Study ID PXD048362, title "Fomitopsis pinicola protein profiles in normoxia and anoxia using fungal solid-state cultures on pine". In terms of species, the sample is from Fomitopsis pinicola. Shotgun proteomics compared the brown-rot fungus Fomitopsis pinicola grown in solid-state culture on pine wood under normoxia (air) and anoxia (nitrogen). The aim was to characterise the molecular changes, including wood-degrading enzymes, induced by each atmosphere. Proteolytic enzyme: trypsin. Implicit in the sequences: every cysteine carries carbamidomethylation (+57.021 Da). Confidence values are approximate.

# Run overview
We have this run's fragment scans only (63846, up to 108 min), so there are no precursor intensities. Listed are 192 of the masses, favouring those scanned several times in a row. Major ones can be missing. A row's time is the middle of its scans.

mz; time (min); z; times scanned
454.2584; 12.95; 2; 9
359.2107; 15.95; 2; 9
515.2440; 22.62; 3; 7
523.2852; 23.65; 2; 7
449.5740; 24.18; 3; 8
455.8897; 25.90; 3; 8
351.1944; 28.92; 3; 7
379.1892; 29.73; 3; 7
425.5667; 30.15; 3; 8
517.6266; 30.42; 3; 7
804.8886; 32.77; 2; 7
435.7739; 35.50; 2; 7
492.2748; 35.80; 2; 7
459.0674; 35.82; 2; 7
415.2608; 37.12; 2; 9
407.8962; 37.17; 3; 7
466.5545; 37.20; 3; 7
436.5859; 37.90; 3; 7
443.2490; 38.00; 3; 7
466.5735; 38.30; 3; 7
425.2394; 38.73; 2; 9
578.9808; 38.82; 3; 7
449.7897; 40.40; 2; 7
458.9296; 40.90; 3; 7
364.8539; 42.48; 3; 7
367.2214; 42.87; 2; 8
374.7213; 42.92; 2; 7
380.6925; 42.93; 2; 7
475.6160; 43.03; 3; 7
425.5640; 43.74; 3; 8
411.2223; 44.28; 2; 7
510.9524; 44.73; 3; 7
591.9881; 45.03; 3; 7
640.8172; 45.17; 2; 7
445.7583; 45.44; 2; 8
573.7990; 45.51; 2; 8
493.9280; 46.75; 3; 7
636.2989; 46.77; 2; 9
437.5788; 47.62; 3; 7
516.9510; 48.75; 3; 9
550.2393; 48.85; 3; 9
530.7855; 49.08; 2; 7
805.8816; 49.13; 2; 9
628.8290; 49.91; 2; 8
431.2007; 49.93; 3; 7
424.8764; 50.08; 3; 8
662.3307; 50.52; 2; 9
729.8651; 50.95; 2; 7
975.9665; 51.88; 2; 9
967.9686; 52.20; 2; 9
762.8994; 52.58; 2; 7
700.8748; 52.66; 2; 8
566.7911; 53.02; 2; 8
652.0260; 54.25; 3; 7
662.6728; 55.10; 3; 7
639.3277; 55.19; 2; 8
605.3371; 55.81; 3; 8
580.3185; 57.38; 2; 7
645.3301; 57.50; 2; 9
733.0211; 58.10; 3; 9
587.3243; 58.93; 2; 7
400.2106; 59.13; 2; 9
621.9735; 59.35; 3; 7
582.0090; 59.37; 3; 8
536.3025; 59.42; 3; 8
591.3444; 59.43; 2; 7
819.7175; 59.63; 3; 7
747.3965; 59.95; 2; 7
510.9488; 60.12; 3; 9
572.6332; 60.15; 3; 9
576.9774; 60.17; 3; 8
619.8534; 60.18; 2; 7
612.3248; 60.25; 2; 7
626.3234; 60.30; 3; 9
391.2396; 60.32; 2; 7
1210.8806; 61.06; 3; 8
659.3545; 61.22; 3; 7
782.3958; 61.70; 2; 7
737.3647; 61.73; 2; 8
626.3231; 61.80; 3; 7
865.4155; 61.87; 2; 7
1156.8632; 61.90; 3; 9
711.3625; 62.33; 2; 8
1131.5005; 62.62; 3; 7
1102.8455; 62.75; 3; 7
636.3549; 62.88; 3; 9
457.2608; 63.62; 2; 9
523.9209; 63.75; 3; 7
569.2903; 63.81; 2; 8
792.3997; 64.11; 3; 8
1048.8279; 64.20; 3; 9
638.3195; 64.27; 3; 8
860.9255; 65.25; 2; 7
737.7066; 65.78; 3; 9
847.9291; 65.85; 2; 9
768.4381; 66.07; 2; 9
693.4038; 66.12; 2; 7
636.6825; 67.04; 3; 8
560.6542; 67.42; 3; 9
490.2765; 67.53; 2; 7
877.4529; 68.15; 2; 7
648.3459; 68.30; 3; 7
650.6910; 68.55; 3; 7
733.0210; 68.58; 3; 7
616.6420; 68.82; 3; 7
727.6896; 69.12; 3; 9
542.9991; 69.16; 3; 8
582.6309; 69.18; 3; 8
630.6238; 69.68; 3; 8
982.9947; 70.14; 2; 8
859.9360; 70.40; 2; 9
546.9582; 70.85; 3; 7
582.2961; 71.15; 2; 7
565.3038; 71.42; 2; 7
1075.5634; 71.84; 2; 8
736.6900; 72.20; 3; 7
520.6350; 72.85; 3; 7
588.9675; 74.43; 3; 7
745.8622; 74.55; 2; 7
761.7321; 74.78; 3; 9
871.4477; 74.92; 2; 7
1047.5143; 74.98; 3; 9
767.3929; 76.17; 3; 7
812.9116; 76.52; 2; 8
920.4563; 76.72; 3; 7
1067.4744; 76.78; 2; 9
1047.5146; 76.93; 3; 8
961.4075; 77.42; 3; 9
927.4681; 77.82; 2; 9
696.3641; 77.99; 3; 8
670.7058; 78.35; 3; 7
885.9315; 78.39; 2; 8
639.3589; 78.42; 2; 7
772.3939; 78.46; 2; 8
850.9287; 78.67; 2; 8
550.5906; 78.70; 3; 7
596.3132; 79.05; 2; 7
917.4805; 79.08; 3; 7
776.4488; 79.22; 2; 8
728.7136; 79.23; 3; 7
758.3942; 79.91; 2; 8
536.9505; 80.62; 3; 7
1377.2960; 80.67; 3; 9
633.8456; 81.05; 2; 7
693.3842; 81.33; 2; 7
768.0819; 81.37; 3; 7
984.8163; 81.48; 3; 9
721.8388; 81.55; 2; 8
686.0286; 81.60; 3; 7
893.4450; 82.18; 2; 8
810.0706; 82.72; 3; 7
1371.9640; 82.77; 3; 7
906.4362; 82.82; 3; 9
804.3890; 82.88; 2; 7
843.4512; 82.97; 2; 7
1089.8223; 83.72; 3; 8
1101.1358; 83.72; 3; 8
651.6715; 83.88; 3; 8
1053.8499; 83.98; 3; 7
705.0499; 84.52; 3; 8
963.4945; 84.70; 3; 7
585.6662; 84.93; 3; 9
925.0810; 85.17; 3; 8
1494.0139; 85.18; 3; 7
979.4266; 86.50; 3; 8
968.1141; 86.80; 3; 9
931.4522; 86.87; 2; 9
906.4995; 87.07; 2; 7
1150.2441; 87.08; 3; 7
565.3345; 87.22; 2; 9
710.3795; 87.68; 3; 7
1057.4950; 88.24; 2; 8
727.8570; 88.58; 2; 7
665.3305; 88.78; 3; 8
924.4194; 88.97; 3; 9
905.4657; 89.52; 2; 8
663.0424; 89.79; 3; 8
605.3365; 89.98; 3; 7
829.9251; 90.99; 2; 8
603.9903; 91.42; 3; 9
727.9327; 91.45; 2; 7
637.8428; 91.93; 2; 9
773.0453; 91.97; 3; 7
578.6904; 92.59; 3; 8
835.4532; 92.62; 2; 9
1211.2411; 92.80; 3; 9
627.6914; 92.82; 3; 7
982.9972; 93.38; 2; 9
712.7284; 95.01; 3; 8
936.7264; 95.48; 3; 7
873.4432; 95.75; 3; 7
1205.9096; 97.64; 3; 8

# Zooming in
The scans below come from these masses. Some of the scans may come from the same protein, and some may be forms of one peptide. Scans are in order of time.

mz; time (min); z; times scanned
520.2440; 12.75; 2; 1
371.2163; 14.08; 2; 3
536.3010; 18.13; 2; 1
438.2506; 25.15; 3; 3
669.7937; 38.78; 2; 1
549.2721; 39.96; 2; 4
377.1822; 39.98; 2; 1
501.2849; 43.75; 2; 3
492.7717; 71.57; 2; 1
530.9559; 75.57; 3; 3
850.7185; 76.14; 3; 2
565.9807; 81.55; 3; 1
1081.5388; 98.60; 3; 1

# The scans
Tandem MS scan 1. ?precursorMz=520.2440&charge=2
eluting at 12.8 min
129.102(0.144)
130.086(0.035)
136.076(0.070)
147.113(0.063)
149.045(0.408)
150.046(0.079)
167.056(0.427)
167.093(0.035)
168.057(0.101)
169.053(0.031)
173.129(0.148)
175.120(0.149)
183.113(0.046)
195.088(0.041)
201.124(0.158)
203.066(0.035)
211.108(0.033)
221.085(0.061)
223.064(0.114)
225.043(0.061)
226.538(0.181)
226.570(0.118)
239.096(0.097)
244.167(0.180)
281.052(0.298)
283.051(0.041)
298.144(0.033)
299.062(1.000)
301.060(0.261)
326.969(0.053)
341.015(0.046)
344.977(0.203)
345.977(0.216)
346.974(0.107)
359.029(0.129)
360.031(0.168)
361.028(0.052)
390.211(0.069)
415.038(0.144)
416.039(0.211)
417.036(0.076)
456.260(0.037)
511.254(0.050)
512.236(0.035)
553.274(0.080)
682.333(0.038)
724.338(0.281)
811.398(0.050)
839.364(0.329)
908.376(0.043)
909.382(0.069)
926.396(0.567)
Fragment ions: 175.120 y1 +R | 390.211 y3 +SQ | 553.274 y4 +Y | 724.338 y6 +GN | 839.364 y7 +D | 926.396 y8 +S | 201.124 b2 +IS | 183.113 b2-18 | 298.144 b3-18 | 173.129 a2 | 136.076 imm. Y
Rank 1: ISDGNYSQR
P(correct): 0.99
From: Tail specific protease domain-containing protein (FOMPIDRAFT_1160890, S8FUV1, Fomitopsis schrenkii)

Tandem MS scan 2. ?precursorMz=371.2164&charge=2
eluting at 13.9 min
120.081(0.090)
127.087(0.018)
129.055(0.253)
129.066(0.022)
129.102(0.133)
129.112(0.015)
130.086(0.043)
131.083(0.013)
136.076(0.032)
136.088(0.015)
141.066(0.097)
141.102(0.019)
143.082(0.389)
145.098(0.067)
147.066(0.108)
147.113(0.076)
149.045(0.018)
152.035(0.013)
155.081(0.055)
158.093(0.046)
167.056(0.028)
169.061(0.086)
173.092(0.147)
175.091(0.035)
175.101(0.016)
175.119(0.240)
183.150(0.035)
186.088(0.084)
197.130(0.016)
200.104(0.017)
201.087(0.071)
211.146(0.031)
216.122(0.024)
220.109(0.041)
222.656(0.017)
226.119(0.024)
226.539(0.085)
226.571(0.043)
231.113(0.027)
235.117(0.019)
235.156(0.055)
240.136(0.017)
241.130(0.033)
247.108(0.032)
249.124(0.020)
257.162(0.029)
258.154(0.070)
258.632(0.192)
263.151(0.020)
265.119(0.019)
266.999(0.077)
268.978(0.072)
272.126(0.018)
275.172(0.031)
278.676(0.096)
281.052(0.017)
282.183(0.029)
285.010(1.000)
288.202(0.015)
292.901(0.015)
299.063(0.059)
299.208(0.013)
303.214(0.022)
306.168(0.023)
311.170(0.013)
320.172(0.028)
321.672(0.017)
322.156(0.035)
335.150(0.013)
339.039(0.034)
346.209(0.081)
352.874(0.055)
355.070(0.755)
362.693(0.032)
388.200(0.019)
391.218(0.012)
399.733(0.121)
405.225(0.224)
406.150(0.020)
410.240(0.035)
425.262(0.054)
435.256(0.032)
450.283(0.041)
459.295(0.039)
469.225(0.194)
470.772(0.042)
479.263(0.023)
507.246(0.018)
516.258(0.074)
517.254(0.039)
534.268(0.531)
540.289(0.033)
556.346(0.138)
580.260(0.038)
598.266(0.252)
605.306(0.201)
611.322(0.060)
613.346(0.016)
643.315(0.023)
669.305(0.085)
Fragment ions: 147.113 y1 +K | 275.172 y2 +Q | 346.209 y3 +A | 459.295 y4 +L | 556.346 y5 +P | 278.676 y5^2 | 186.088 b2 +AN | 129.102 y1-18 | 130.086 y1-17 | 257.162 y2-18 | 169.061 b2-17 | 158.093 a2
Rank 1: ANPLAQK
P(correct): 0.90
From: Tail specific protease domain-containing protein (FOMPIDRAFT_1160890, S8FUV1, Fomitopsis schrenkii)

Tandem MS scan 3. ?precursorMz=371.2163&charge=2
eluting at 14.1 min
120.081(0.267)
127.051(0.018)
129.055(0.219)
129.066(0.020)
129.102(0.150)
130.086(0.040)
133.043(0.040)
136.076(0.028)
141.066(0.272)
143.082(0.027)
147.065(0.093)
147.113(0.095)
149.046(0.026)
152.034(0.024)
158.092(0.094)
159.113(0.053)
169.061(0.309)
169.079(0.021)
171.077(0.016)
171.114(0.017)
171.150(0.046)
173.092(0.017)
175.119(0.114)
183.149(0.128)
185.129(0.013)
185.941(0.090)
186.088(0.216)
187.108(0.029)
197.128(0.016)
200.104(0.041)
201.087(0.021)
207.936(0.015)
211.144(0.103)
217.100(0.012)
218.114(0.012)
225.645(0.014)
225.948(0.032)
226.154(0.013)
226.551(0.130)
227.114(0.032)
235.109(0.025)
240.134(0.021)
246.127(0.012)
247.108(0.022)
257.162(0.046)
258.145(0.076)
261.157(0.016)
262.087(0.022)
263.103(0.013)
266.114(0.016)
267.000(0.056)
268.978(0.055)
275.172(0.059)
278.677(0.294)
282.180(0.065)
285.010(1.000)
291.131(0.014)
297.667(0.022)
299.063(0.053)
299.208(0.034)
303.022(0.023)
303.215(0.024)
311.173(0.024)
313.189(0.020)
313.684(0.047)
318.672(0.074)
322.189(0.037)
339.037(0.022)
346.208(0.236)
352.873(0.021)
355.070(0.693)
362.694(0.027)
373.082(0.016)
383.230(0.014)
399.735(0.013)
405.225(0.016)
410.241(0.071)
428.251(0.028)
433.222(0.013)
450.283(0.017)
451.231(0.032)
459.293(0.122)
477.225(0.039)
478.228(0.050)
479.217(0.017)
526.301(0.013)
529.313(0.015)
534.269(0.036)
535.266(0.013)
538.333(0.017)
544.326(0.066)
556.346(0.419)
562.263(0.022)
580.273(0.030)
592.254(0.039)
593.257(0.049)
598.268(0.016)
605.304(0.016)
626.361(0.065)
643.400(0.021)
The same precursor as scan 2 and at about the same time. Shared peaks include that scan's b2, y1, y2, y3, y4, y5 and y5^2.
Fragment ions: 147.113 y1 +K | 275.172 y2 +Q | 346.208 y3 +A | 459.293 y4 +L | 556.346 y5 +P | 278.677 y5^2 | 186.088 b2 +AN | 129.102 y1-18 | 130.086 y1-17 | 257.162 y2-18 | 258.145 y2-17 | 169.061 b2-17 | 266.114 b3-17 | 158.092 a2 | 282.180 int(PLA) | 313.189 int(LAQ) | 410.241 int(PLAQ)
Rank 1: ANPLAQK
P(correct): 0.99
From: Tail specific protease domain-containing protein (FOMPIDRAFT_1160890, S8FUV1, Fomitopsis schrenkii)

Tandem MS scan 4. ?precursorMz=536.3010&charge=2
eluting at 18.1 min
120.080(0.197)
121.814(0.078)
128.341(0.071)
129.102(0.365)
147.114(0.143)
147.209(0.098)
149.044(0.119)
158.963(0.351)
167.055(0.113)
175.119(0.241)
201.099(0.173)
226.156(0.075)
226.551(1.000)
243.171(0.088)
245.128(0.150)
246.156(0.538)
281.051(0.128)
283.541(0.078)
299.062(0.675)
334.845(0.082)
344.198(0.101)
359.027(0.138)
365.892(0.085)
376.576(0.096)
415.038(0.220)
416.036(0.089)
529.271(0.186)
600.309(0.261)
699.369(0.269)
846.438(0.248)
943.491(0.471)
Fragment ions: 175.119 y1 +R | 246.156 y2 +A | 529.271 y5 +PAD | 600.309 y6 +A | 699.369 y7 +V | 846.438 y8 +F | 943.491 y9 +P | 226.156 b2 +KP | 344.198 int(PFV) | 120.080 imm. F
Rank 1: KPFVAPADAR
P(correct): 0.99
From: Tail specific protease domain-containing protein (FOMPIDRAFT_1160890, S8FUV1, Fomitopsis schrenkii)

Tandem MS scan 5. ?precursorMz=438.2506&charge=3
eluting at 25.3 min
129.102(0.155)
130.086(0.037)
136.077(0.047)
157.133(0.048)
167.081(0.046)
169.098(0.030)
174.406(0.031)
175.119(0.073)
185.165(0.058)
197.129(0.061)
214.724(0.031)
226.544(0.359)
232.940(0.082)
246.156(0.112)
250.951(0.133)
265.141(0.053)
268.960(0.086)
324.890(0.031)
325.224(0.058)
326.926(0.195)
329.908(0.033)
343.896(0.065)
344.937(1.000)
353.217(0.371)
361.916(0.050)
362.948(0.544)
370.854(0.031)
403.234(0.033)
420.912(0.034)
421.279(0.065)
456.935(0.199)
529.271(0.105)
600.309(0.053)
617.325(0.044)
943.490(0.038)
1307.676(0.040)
Relative to scan 4, the neutral mass is about 241.14 Da heavier. Recurring here: scan 4's y1, y2, y5, y6 and y9.
Fragment ions: 175.119 y1 +R | 246.156 y2 +A | 529.271 y5 +PAD | 265.141 y5^2 | 600.309 y6 +A | 943.490 y9 +PFV | 353.217 b4-17 | 157.133 a2
Rank 1: IAGKPFVAPADAR
P(correct): 0.90
From: Tail specific protease domain-containing protein (FOMPIDRAFT_1160890, S8FUV1, Fomitopsis schrenkii)

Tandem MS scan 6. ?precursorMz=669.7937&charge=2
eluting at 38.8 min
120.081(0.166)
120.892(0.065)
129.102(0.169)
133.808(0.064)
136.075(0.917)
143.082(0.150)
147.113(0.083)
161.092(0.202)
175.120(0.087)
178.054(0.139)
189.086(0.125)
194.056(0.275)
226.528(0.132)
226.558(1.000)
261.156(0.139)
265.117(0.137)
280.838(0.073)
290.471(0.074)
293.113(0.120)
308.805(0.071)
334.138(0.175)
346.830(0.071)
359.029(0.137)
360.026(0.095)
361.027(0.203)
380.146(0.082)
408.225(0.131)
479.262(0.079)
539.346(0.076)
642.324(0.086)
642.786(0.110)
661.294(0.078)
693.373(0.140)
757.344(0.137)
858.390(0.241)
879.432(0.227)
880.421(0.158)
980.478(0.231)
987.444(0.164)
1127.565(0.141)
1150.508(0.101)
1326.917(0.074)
Fragment ions: 147.113 y1 +K | 261.156 y2 +N | 408.225 y3 +F | 479.262 y4 +A | 642.324 y5 +Y | 757.344 y6 +D | 858.390 y7 +T | 987.444 y8 +E | 1150.508 y9 +Y | 189.086 b2 +ST | 129.102 y1-18 | 334.138 b3-18 | 161.092 a2 | 380.146 int(TDY) | 120.081 imm. F | 136.075 imm. Y
Rank 1: STYETDYAFNK
P(correct): 0.99
From: Tail specific protease domain-containing protein (FOMPIDRAFT_1160890, S8FUV1, Fomitopsis schrenkii)

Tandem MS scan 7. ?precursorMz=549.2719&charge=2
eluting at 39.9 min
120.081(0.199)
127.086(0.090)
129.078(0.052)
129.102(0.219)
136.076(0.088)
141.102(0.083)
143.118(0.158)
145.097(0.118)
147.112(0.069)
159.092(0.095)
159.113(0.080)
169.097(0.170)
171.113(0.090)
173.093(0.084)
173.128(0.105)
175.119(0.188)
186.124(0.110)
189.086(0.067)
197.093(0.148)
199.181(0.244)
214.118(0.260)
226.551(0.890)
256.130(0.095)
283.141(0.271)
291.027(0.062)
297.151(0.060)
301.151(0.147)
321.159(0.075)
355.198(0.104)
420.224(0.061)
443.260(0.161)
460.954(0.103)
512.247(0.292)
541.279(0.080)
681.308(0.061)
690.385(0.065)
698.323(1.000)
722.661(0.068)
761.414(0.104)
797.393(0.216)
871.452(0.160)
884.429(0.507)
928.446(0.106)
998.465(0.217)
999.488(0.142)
Fragment ions: 175.119 y1 +R | 512.247 y4 +SSY | 698.323 y5 +W | 797.393 y6 +V | 884.429 y7 +S | 998.465 y8 +N | 214.118 b2 +VN | 301.151 b3 +S | 321.159 y2-17 | 197.093 b2-17 | 283.141 b3-18 | 186.124 a2 | 136.076 imm. Y | 159.092 imm. W
Rank 1: VNSVWSSYR
P(correct): 0.99
From: Tail specific protease domain-containing protein (FOMPIDRAFT_1160890, S8FUV1, Fomitopsis schrenkii)

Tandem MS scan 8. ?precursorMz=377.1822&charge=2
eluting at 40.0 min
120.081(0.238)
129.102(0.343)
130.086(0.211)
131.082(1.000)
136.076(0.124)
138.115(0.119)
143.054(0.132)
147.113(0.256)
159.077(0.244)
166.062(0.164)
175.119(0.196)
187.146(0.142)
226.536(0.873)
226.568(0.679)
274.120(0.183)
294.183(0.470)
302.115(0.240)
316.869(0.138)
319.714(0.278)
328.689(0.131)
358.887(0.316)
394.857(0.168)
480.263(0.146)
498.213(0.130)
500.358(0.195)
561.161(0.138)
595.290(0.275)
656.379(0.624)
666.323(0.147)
Fragment ions: none
Rank 1: no peptide assigned

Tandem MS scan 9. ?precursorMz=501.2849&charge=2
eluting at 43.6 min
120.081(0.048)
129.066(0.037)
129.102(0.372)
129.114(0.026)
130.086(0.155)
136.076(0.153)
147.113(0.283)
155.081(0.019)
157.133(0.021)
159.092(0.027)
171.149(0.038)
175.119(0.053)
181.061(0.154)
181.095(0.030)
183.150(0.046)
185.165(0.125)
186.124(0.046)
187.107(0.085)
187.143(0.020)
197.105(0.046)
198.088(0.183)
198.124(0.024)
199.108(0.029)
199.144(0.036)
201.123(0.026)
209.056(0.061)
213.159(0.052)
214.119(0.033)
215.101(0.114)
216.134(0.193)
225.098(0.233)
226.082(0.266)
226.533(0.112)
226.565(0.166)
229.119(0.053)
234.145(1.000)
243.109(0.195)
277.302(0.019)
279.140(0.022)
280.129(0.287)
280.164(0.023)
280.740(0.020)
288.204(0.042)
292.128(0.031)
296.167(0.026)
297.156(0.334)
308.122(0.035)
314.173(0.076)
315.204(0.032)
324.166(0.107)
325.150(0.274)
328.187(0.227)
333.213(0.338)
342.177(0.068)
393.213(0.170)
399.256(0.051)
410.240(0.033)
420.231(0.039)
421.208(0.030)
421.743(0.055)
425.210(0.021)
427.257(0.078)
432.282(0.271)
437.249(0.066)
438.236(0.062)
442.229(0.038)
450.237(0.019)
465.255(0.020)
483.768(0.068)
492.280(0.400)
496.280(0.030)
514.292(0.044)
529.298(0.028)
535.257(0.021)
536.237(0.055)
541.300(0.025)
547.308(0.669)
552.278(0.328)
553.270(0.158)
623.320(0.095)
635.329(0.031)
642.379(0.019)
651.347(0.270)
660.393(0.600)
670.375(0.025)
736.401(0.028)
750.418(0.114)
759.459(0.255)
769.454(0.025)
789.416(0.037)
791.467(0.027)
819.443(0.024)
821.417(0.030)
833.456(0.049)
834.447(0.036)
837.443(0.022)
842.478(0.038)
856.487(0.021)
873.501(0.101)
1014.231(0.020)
Fragment ions: 147.113 y1 +K | 234.145 y2 +S | 333.213 y3 +V | 432.282 y4 +V | 547.308 y5 +D | 660.393 y6 +L | 759.459 y7 +V | 873.501 y8 +N | 243.109 b2 +QN | 342.177 b3 +V | 129.102 y1-18 | 130.086 y1-17 | 216.134 y2-18 | 315.204 y3-18 | 529.298 y5-18 | 642.379 y6-18 | 225.098 b2-18 | 226.082 b2-17 | 324.166 b3-18 | 325.150 b3-17 | 438.236 b4-17 | 552.278 b5-18 | 651.347 b6-18 | 750.418 b7-18 | 837.443 b8-18 | 492.280 parent-18^2 | 171.149 int(VV-28) | 185.165 int(VL-28) | 186.124 int(NV-28) | 187.107 int(VS) | 199.144 int(VV) | 201.123 int(LD-28) | 213.159 int(VL) | 214.119 int(NV) | 215.101 int(DV) | 229.119 int(LD) | 314.173 int(DVV) | 328.187 int(VLD) | 427.257 int(VLDV) | 442.229 int(NVLD)
Rank 1: QNVLDVVSK
P(correct): 0.99
From: Tail specific protease domain-containing protein (FOMPIDRAFT_1160890, S8FUV1, Fomitopsis schrenkii)

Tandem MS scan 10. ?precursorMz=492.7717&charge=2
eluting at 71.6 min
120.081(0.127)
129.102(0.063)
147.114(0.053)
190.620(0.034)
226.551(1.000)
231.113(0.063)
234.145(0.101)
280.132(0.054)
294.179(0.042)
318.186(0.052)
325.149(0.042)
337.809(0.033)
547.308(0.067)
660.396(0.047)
Against scan 9, this peptide measures about 17.03 Da lighter. Recurring here: scan 9's y1, y2, y5 and y6. Shifted by that mass: scan 9's b3 to 325.149.
Fragment ions: 147.114 y1 +K | 234.145 y2 +S | 547.308 y5 +DVV | 660.396 y6 +L | 325.149 b3 +[Gln->pyro-Glu]-QNV | 129.102 y1-18
Rank 1: [Gln->pyro-Glu]-QNVLDVVSK
P(correct): 0.99
From: Tail specific protease domain-containing protein (FOMPIDRAFT_1160890, S8FUV1, Fomitopsis schrenkii)

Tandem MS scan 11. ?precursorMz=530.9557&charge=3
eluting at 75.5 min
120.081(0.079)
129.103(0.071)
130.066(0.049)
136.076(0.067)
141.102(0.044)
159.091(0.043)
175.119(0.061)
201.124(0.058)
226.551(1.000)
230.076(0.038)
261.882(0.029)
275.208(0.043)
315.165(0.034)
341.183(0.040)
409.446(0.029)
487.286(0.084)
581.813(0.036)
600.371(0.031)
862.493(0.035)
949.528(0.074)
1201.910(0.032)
Fragment ions: 275.208 y2 +KK | 487.286 y4 +PD | 600.371 y5 +L | 862.493 y7 +YV | 949.528 y8 +S | 230.076 b3 +GGD | 129.103 y1-18 | 341.183 int(PDK) | 136.076 imm. Y | 159.091 imm. W
Rank 1: GGDILWSYVLPDKK
P(correct): 0.90
From: Tail specific protease domain-containing protein (FOMPIDRAFT_1160890, S8FUV1, Fomitopsis schrenkii)

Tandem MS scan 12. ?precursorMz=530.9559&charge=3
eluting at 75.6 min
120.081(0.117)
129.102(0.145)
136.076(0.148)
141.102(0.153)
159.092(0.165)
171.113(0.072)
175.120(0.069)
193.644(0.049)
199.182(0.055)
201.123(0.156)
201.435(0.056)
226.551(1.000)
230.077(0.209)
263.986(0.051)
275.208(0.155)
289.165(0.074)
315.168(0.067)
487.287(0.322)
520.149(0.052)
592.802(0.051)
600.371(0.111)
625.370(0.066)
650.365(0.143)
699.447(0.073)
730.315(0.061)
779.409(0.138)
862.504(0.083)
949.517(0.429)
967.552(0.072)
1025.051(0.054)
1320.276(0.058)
Same precursor as scan 11 and at about the same time. Recurring here: that scan's b3, y2, y4, y5 and y7.
Fragment ions: 275.208 y2 +KK | 487.287 y4 +PD | 600.371 y5 +L | 699.447 y6 +V | 862.504 y7 +Y | 230.077 b3 +GGD | 129.102 y1-18 | 136.076 imm. Y | 159.092 imm. W
Rank 1: GGDILWSYVLPDKK
P(correct): 0.99
From: Tail specific protease domain-containing protein (FOMPIDRAFT_1160890, S8FUV1, Fomitopsis schrenkii)

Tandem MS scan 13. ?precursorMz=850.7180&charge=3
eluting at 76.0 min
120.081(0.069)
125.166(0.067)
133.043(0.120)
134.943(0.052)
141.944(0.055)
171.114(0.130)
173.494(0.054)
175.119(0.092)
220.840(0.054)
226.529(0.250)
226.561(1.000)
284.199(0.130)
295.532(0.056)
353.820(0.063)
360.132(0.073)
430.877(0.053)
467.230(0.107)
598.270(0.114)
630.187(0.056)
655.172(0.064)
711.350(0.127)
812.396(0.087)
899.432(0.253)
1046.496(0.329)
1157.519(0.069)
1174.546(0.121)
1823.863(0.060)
Fragment ions: 175.119 y1 +R | 467.230 y3 +YE | 598.270 y4 +M | 711.350 y5 +L | 812.396 y6 +T | 899.432 y7 +S | 1046.496 y8 +F | 1174.546 y9 +Q | 171.114 b2 +VA | 284.199 b3 +I | 1157.519 y9-17 | 360.132 int(CAQ) | 120.081 imm. F | 133.043 imm. C(cam)
Rank 1: VAIVGNGDCASTCAQFSTLMYER
P(correct): 0.90
From: Tail specific protease domain-containing protein (FOMPIDRAFT_1160890, S8FUV1, Fomitopsis schrenkii)

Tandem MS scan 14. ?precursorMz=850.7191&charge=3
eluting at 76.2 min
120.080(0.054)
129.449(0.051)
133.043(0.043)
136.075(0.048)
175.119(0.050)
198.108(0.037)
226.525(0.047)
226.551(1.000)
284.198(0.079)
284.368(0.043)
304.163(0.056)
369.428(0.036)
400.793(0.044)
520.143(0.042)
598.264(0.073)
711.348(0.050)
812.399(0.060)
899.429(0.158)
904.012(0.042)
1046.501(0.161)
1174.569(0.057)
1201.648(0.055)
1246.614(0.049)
The same precursor as scan 13 and at about the same time. Shared peaks include that scan's b3, y1, y4, y5, y6, y7, y8 and y9.
Fragment ions: 175.119 y1 +R | 304.163 y2 +E | 598.264 y4 +MY | 711.348 y5 +L | 812.399 y6 +T | 899.429 y7 +S | 1046.501 y8 +F | 1174.569 y9 +Q | 284.198 b3 +VAI | 120.080 imm. F | 133.043 imm. C(cam) | 136.075 imm. Y
Rank 1: VAIVGNGDCASTCAQFSTLMYER
P(correct): 0.90
From: Tail specific protease domain-containing protein (FOMPIDRAFT_1160890, S8FUV1, Fomitopsis schrenkii)

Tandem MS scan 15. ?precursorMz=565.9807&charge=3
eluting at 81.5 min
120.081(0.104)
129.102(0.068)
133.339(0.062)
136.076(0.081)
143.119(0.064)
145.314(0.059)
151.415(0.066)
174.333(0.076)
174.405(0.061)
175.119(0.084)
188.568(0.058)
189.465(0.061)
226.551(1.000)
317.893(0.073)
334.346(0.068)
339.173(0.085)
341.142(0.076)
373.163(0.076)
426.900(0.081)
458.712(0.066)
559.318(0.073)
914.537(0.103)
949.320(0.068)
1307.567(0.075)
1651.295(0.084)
Fragment ions: none
Rank 1: unknown

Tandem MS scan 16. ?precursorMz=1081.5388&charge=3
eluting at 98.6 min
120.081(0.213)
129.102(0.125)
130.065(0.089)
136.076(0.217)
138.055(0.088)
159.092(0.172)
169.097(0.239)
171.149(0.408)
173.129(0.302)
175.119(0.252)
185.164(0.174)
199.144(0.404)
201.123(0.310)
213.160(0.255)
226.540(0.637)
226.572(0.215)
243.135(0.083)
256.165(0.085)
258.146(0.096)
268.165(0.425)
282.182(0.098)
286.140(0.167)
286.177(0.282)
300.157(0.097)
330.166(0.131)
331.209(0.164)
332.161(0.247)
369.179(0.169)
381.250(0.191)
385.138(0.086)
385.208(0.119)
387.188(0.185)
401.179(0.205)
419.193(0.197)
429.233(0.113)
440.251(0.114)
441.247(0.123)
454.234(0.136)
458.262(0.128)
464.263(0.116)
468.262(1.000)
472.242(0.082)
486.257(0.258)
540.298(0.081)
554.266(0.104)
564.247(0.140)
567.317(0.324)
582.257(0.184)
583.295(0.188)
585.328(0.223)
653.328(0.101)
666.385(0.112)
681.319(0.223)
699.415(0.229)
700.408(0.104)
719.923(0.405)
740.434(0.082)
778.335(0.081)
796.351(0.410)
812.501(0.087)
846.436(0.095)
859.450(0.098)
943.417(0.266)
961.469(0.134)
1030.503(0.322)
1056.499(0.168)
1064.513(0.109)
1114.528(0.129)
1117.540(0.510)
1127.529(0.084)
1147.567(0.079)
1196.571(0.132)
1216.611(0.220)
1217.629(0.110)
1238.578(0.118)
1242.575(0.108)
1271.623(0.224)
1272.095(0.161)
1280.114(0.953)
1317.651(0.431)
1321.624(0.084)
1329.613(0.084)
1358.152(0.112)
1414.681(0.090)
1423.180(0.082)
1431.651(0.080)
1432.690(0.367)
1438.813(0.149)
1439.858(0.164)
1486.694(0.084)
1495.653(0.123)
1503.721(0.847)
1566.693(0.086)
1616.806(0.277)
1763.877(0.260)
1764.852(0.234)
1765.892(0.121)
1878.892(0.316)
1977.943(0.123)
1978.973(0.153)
Fragment ions: 175.119 y1 +R | 331.209 y3 +GV | 468.262 y4 +H | 583.295 y5 +D | 859.450 y7 +YL | 1030.503 y9 +GN | 1117.540 y10 +S | 1216.611 y11 +V | 1317.651 y12 +T | 1432.690 y13 +D | 1503.721 y14 +A | 1616.806 y15 +I | 1763.877 y16 +F | 1878.892 y17 +D | 1977.943 y18 +V | 1114.528 y20^2 +SY | 1280.114 y23^2 +PAY | 1358.152 y25^2 +GV | 199.144 b2 +VV | 286.177 b3 +S | 585.328 b6 +IEG | 1414.681 y13-18 | 1486.694 y14-17 | 268.165 b3-18 | 381.250 b4-18 | 567.317 b6-18 | 666.385 b7-18 | 171.149 a2 | 169.097 int(PA) | 173.129 int(SI-28) | 201.123 int(SI) | 243.135 int(IE) | 286.140 int(EGV) | 300.157 int(IEG) | 330.166 int(SIE) | 332.161 int(PAY) | 387.188 int(SIEG) | 419.193 int(PAYS) | 429.233 int(VSIE) | 582.257 int(PAYSY) | 120.081 imm. F | 136.076 imm. Y
Rank 1: VVSIEGVPAYSYVDFIADTVSGNYLDHGVR
P(correct): 0.99
From: Tail specific protease domain-containing protein (FOMPIDRAFT_1160890, S8FUV1, Fomitopsis schrenkii)

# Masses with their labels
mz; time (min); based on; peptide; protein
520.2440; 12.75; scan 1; ISDGNYSQR; Tail specific protease domain-containing protein (S8FUV1)
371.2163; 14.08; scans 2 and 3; ANPLAQK; Tail specific protease domain-containing protein (S8FUV1)
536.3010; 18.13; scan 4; KPFVAPADAR; Tail specific protease domain-containing protein (S8FUV1)
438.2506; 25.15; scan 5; IAGKPFVAPADAR; Tail specific protease domain-containing protein (S8FUV1)
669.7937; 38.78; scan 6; STYETDYAFNK; Tail specific protease domain-containing protein (S8FUV1)
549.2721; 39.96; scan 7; VNSVWSSYR; Tail specific protease domain-containing protein (S8FUV1)
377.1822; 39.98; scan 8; unlabelled; -
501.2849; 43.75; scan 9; QNVLDVVSK; Tail specific protease domain-containing protein (S8FUV1)
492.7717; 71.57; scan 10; [Gln->pyro-Glu]-QNVLDVVSK; Tail specific protease domain-containing protein (S8FUV1)
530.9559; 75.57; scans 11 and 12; GGDILWSYVLPDKK; Tail specific protease domain-containing protein (S8FUV1)
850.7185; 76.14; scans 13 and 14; VAIVGNGDCASTCAQFSTLMYER; Tail specific protease domain-containing protein (S8FUV1)
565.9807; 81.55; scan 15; unlabelled; -
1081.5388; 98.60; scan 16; VVSIEGVPAYSYVDFIADTVSGNYLDHGVR; Tail specific protease domain-containing protein (S8FUV1)

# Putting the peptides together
- Scans 1, 2, 3, 4, 5, 6, 7, 9, 10, 11, 12, 13, 14 and 16: 10 peptides of Tail specific protease domain-containing protein (FOMPIDRAFT_1160890, S8FUV1, Fomitopsis schrenkii). These scans cover residues 37-49, 63-71, 106-116, 196-243, 351-364, 438-444 and 523-545 of its 655 residues.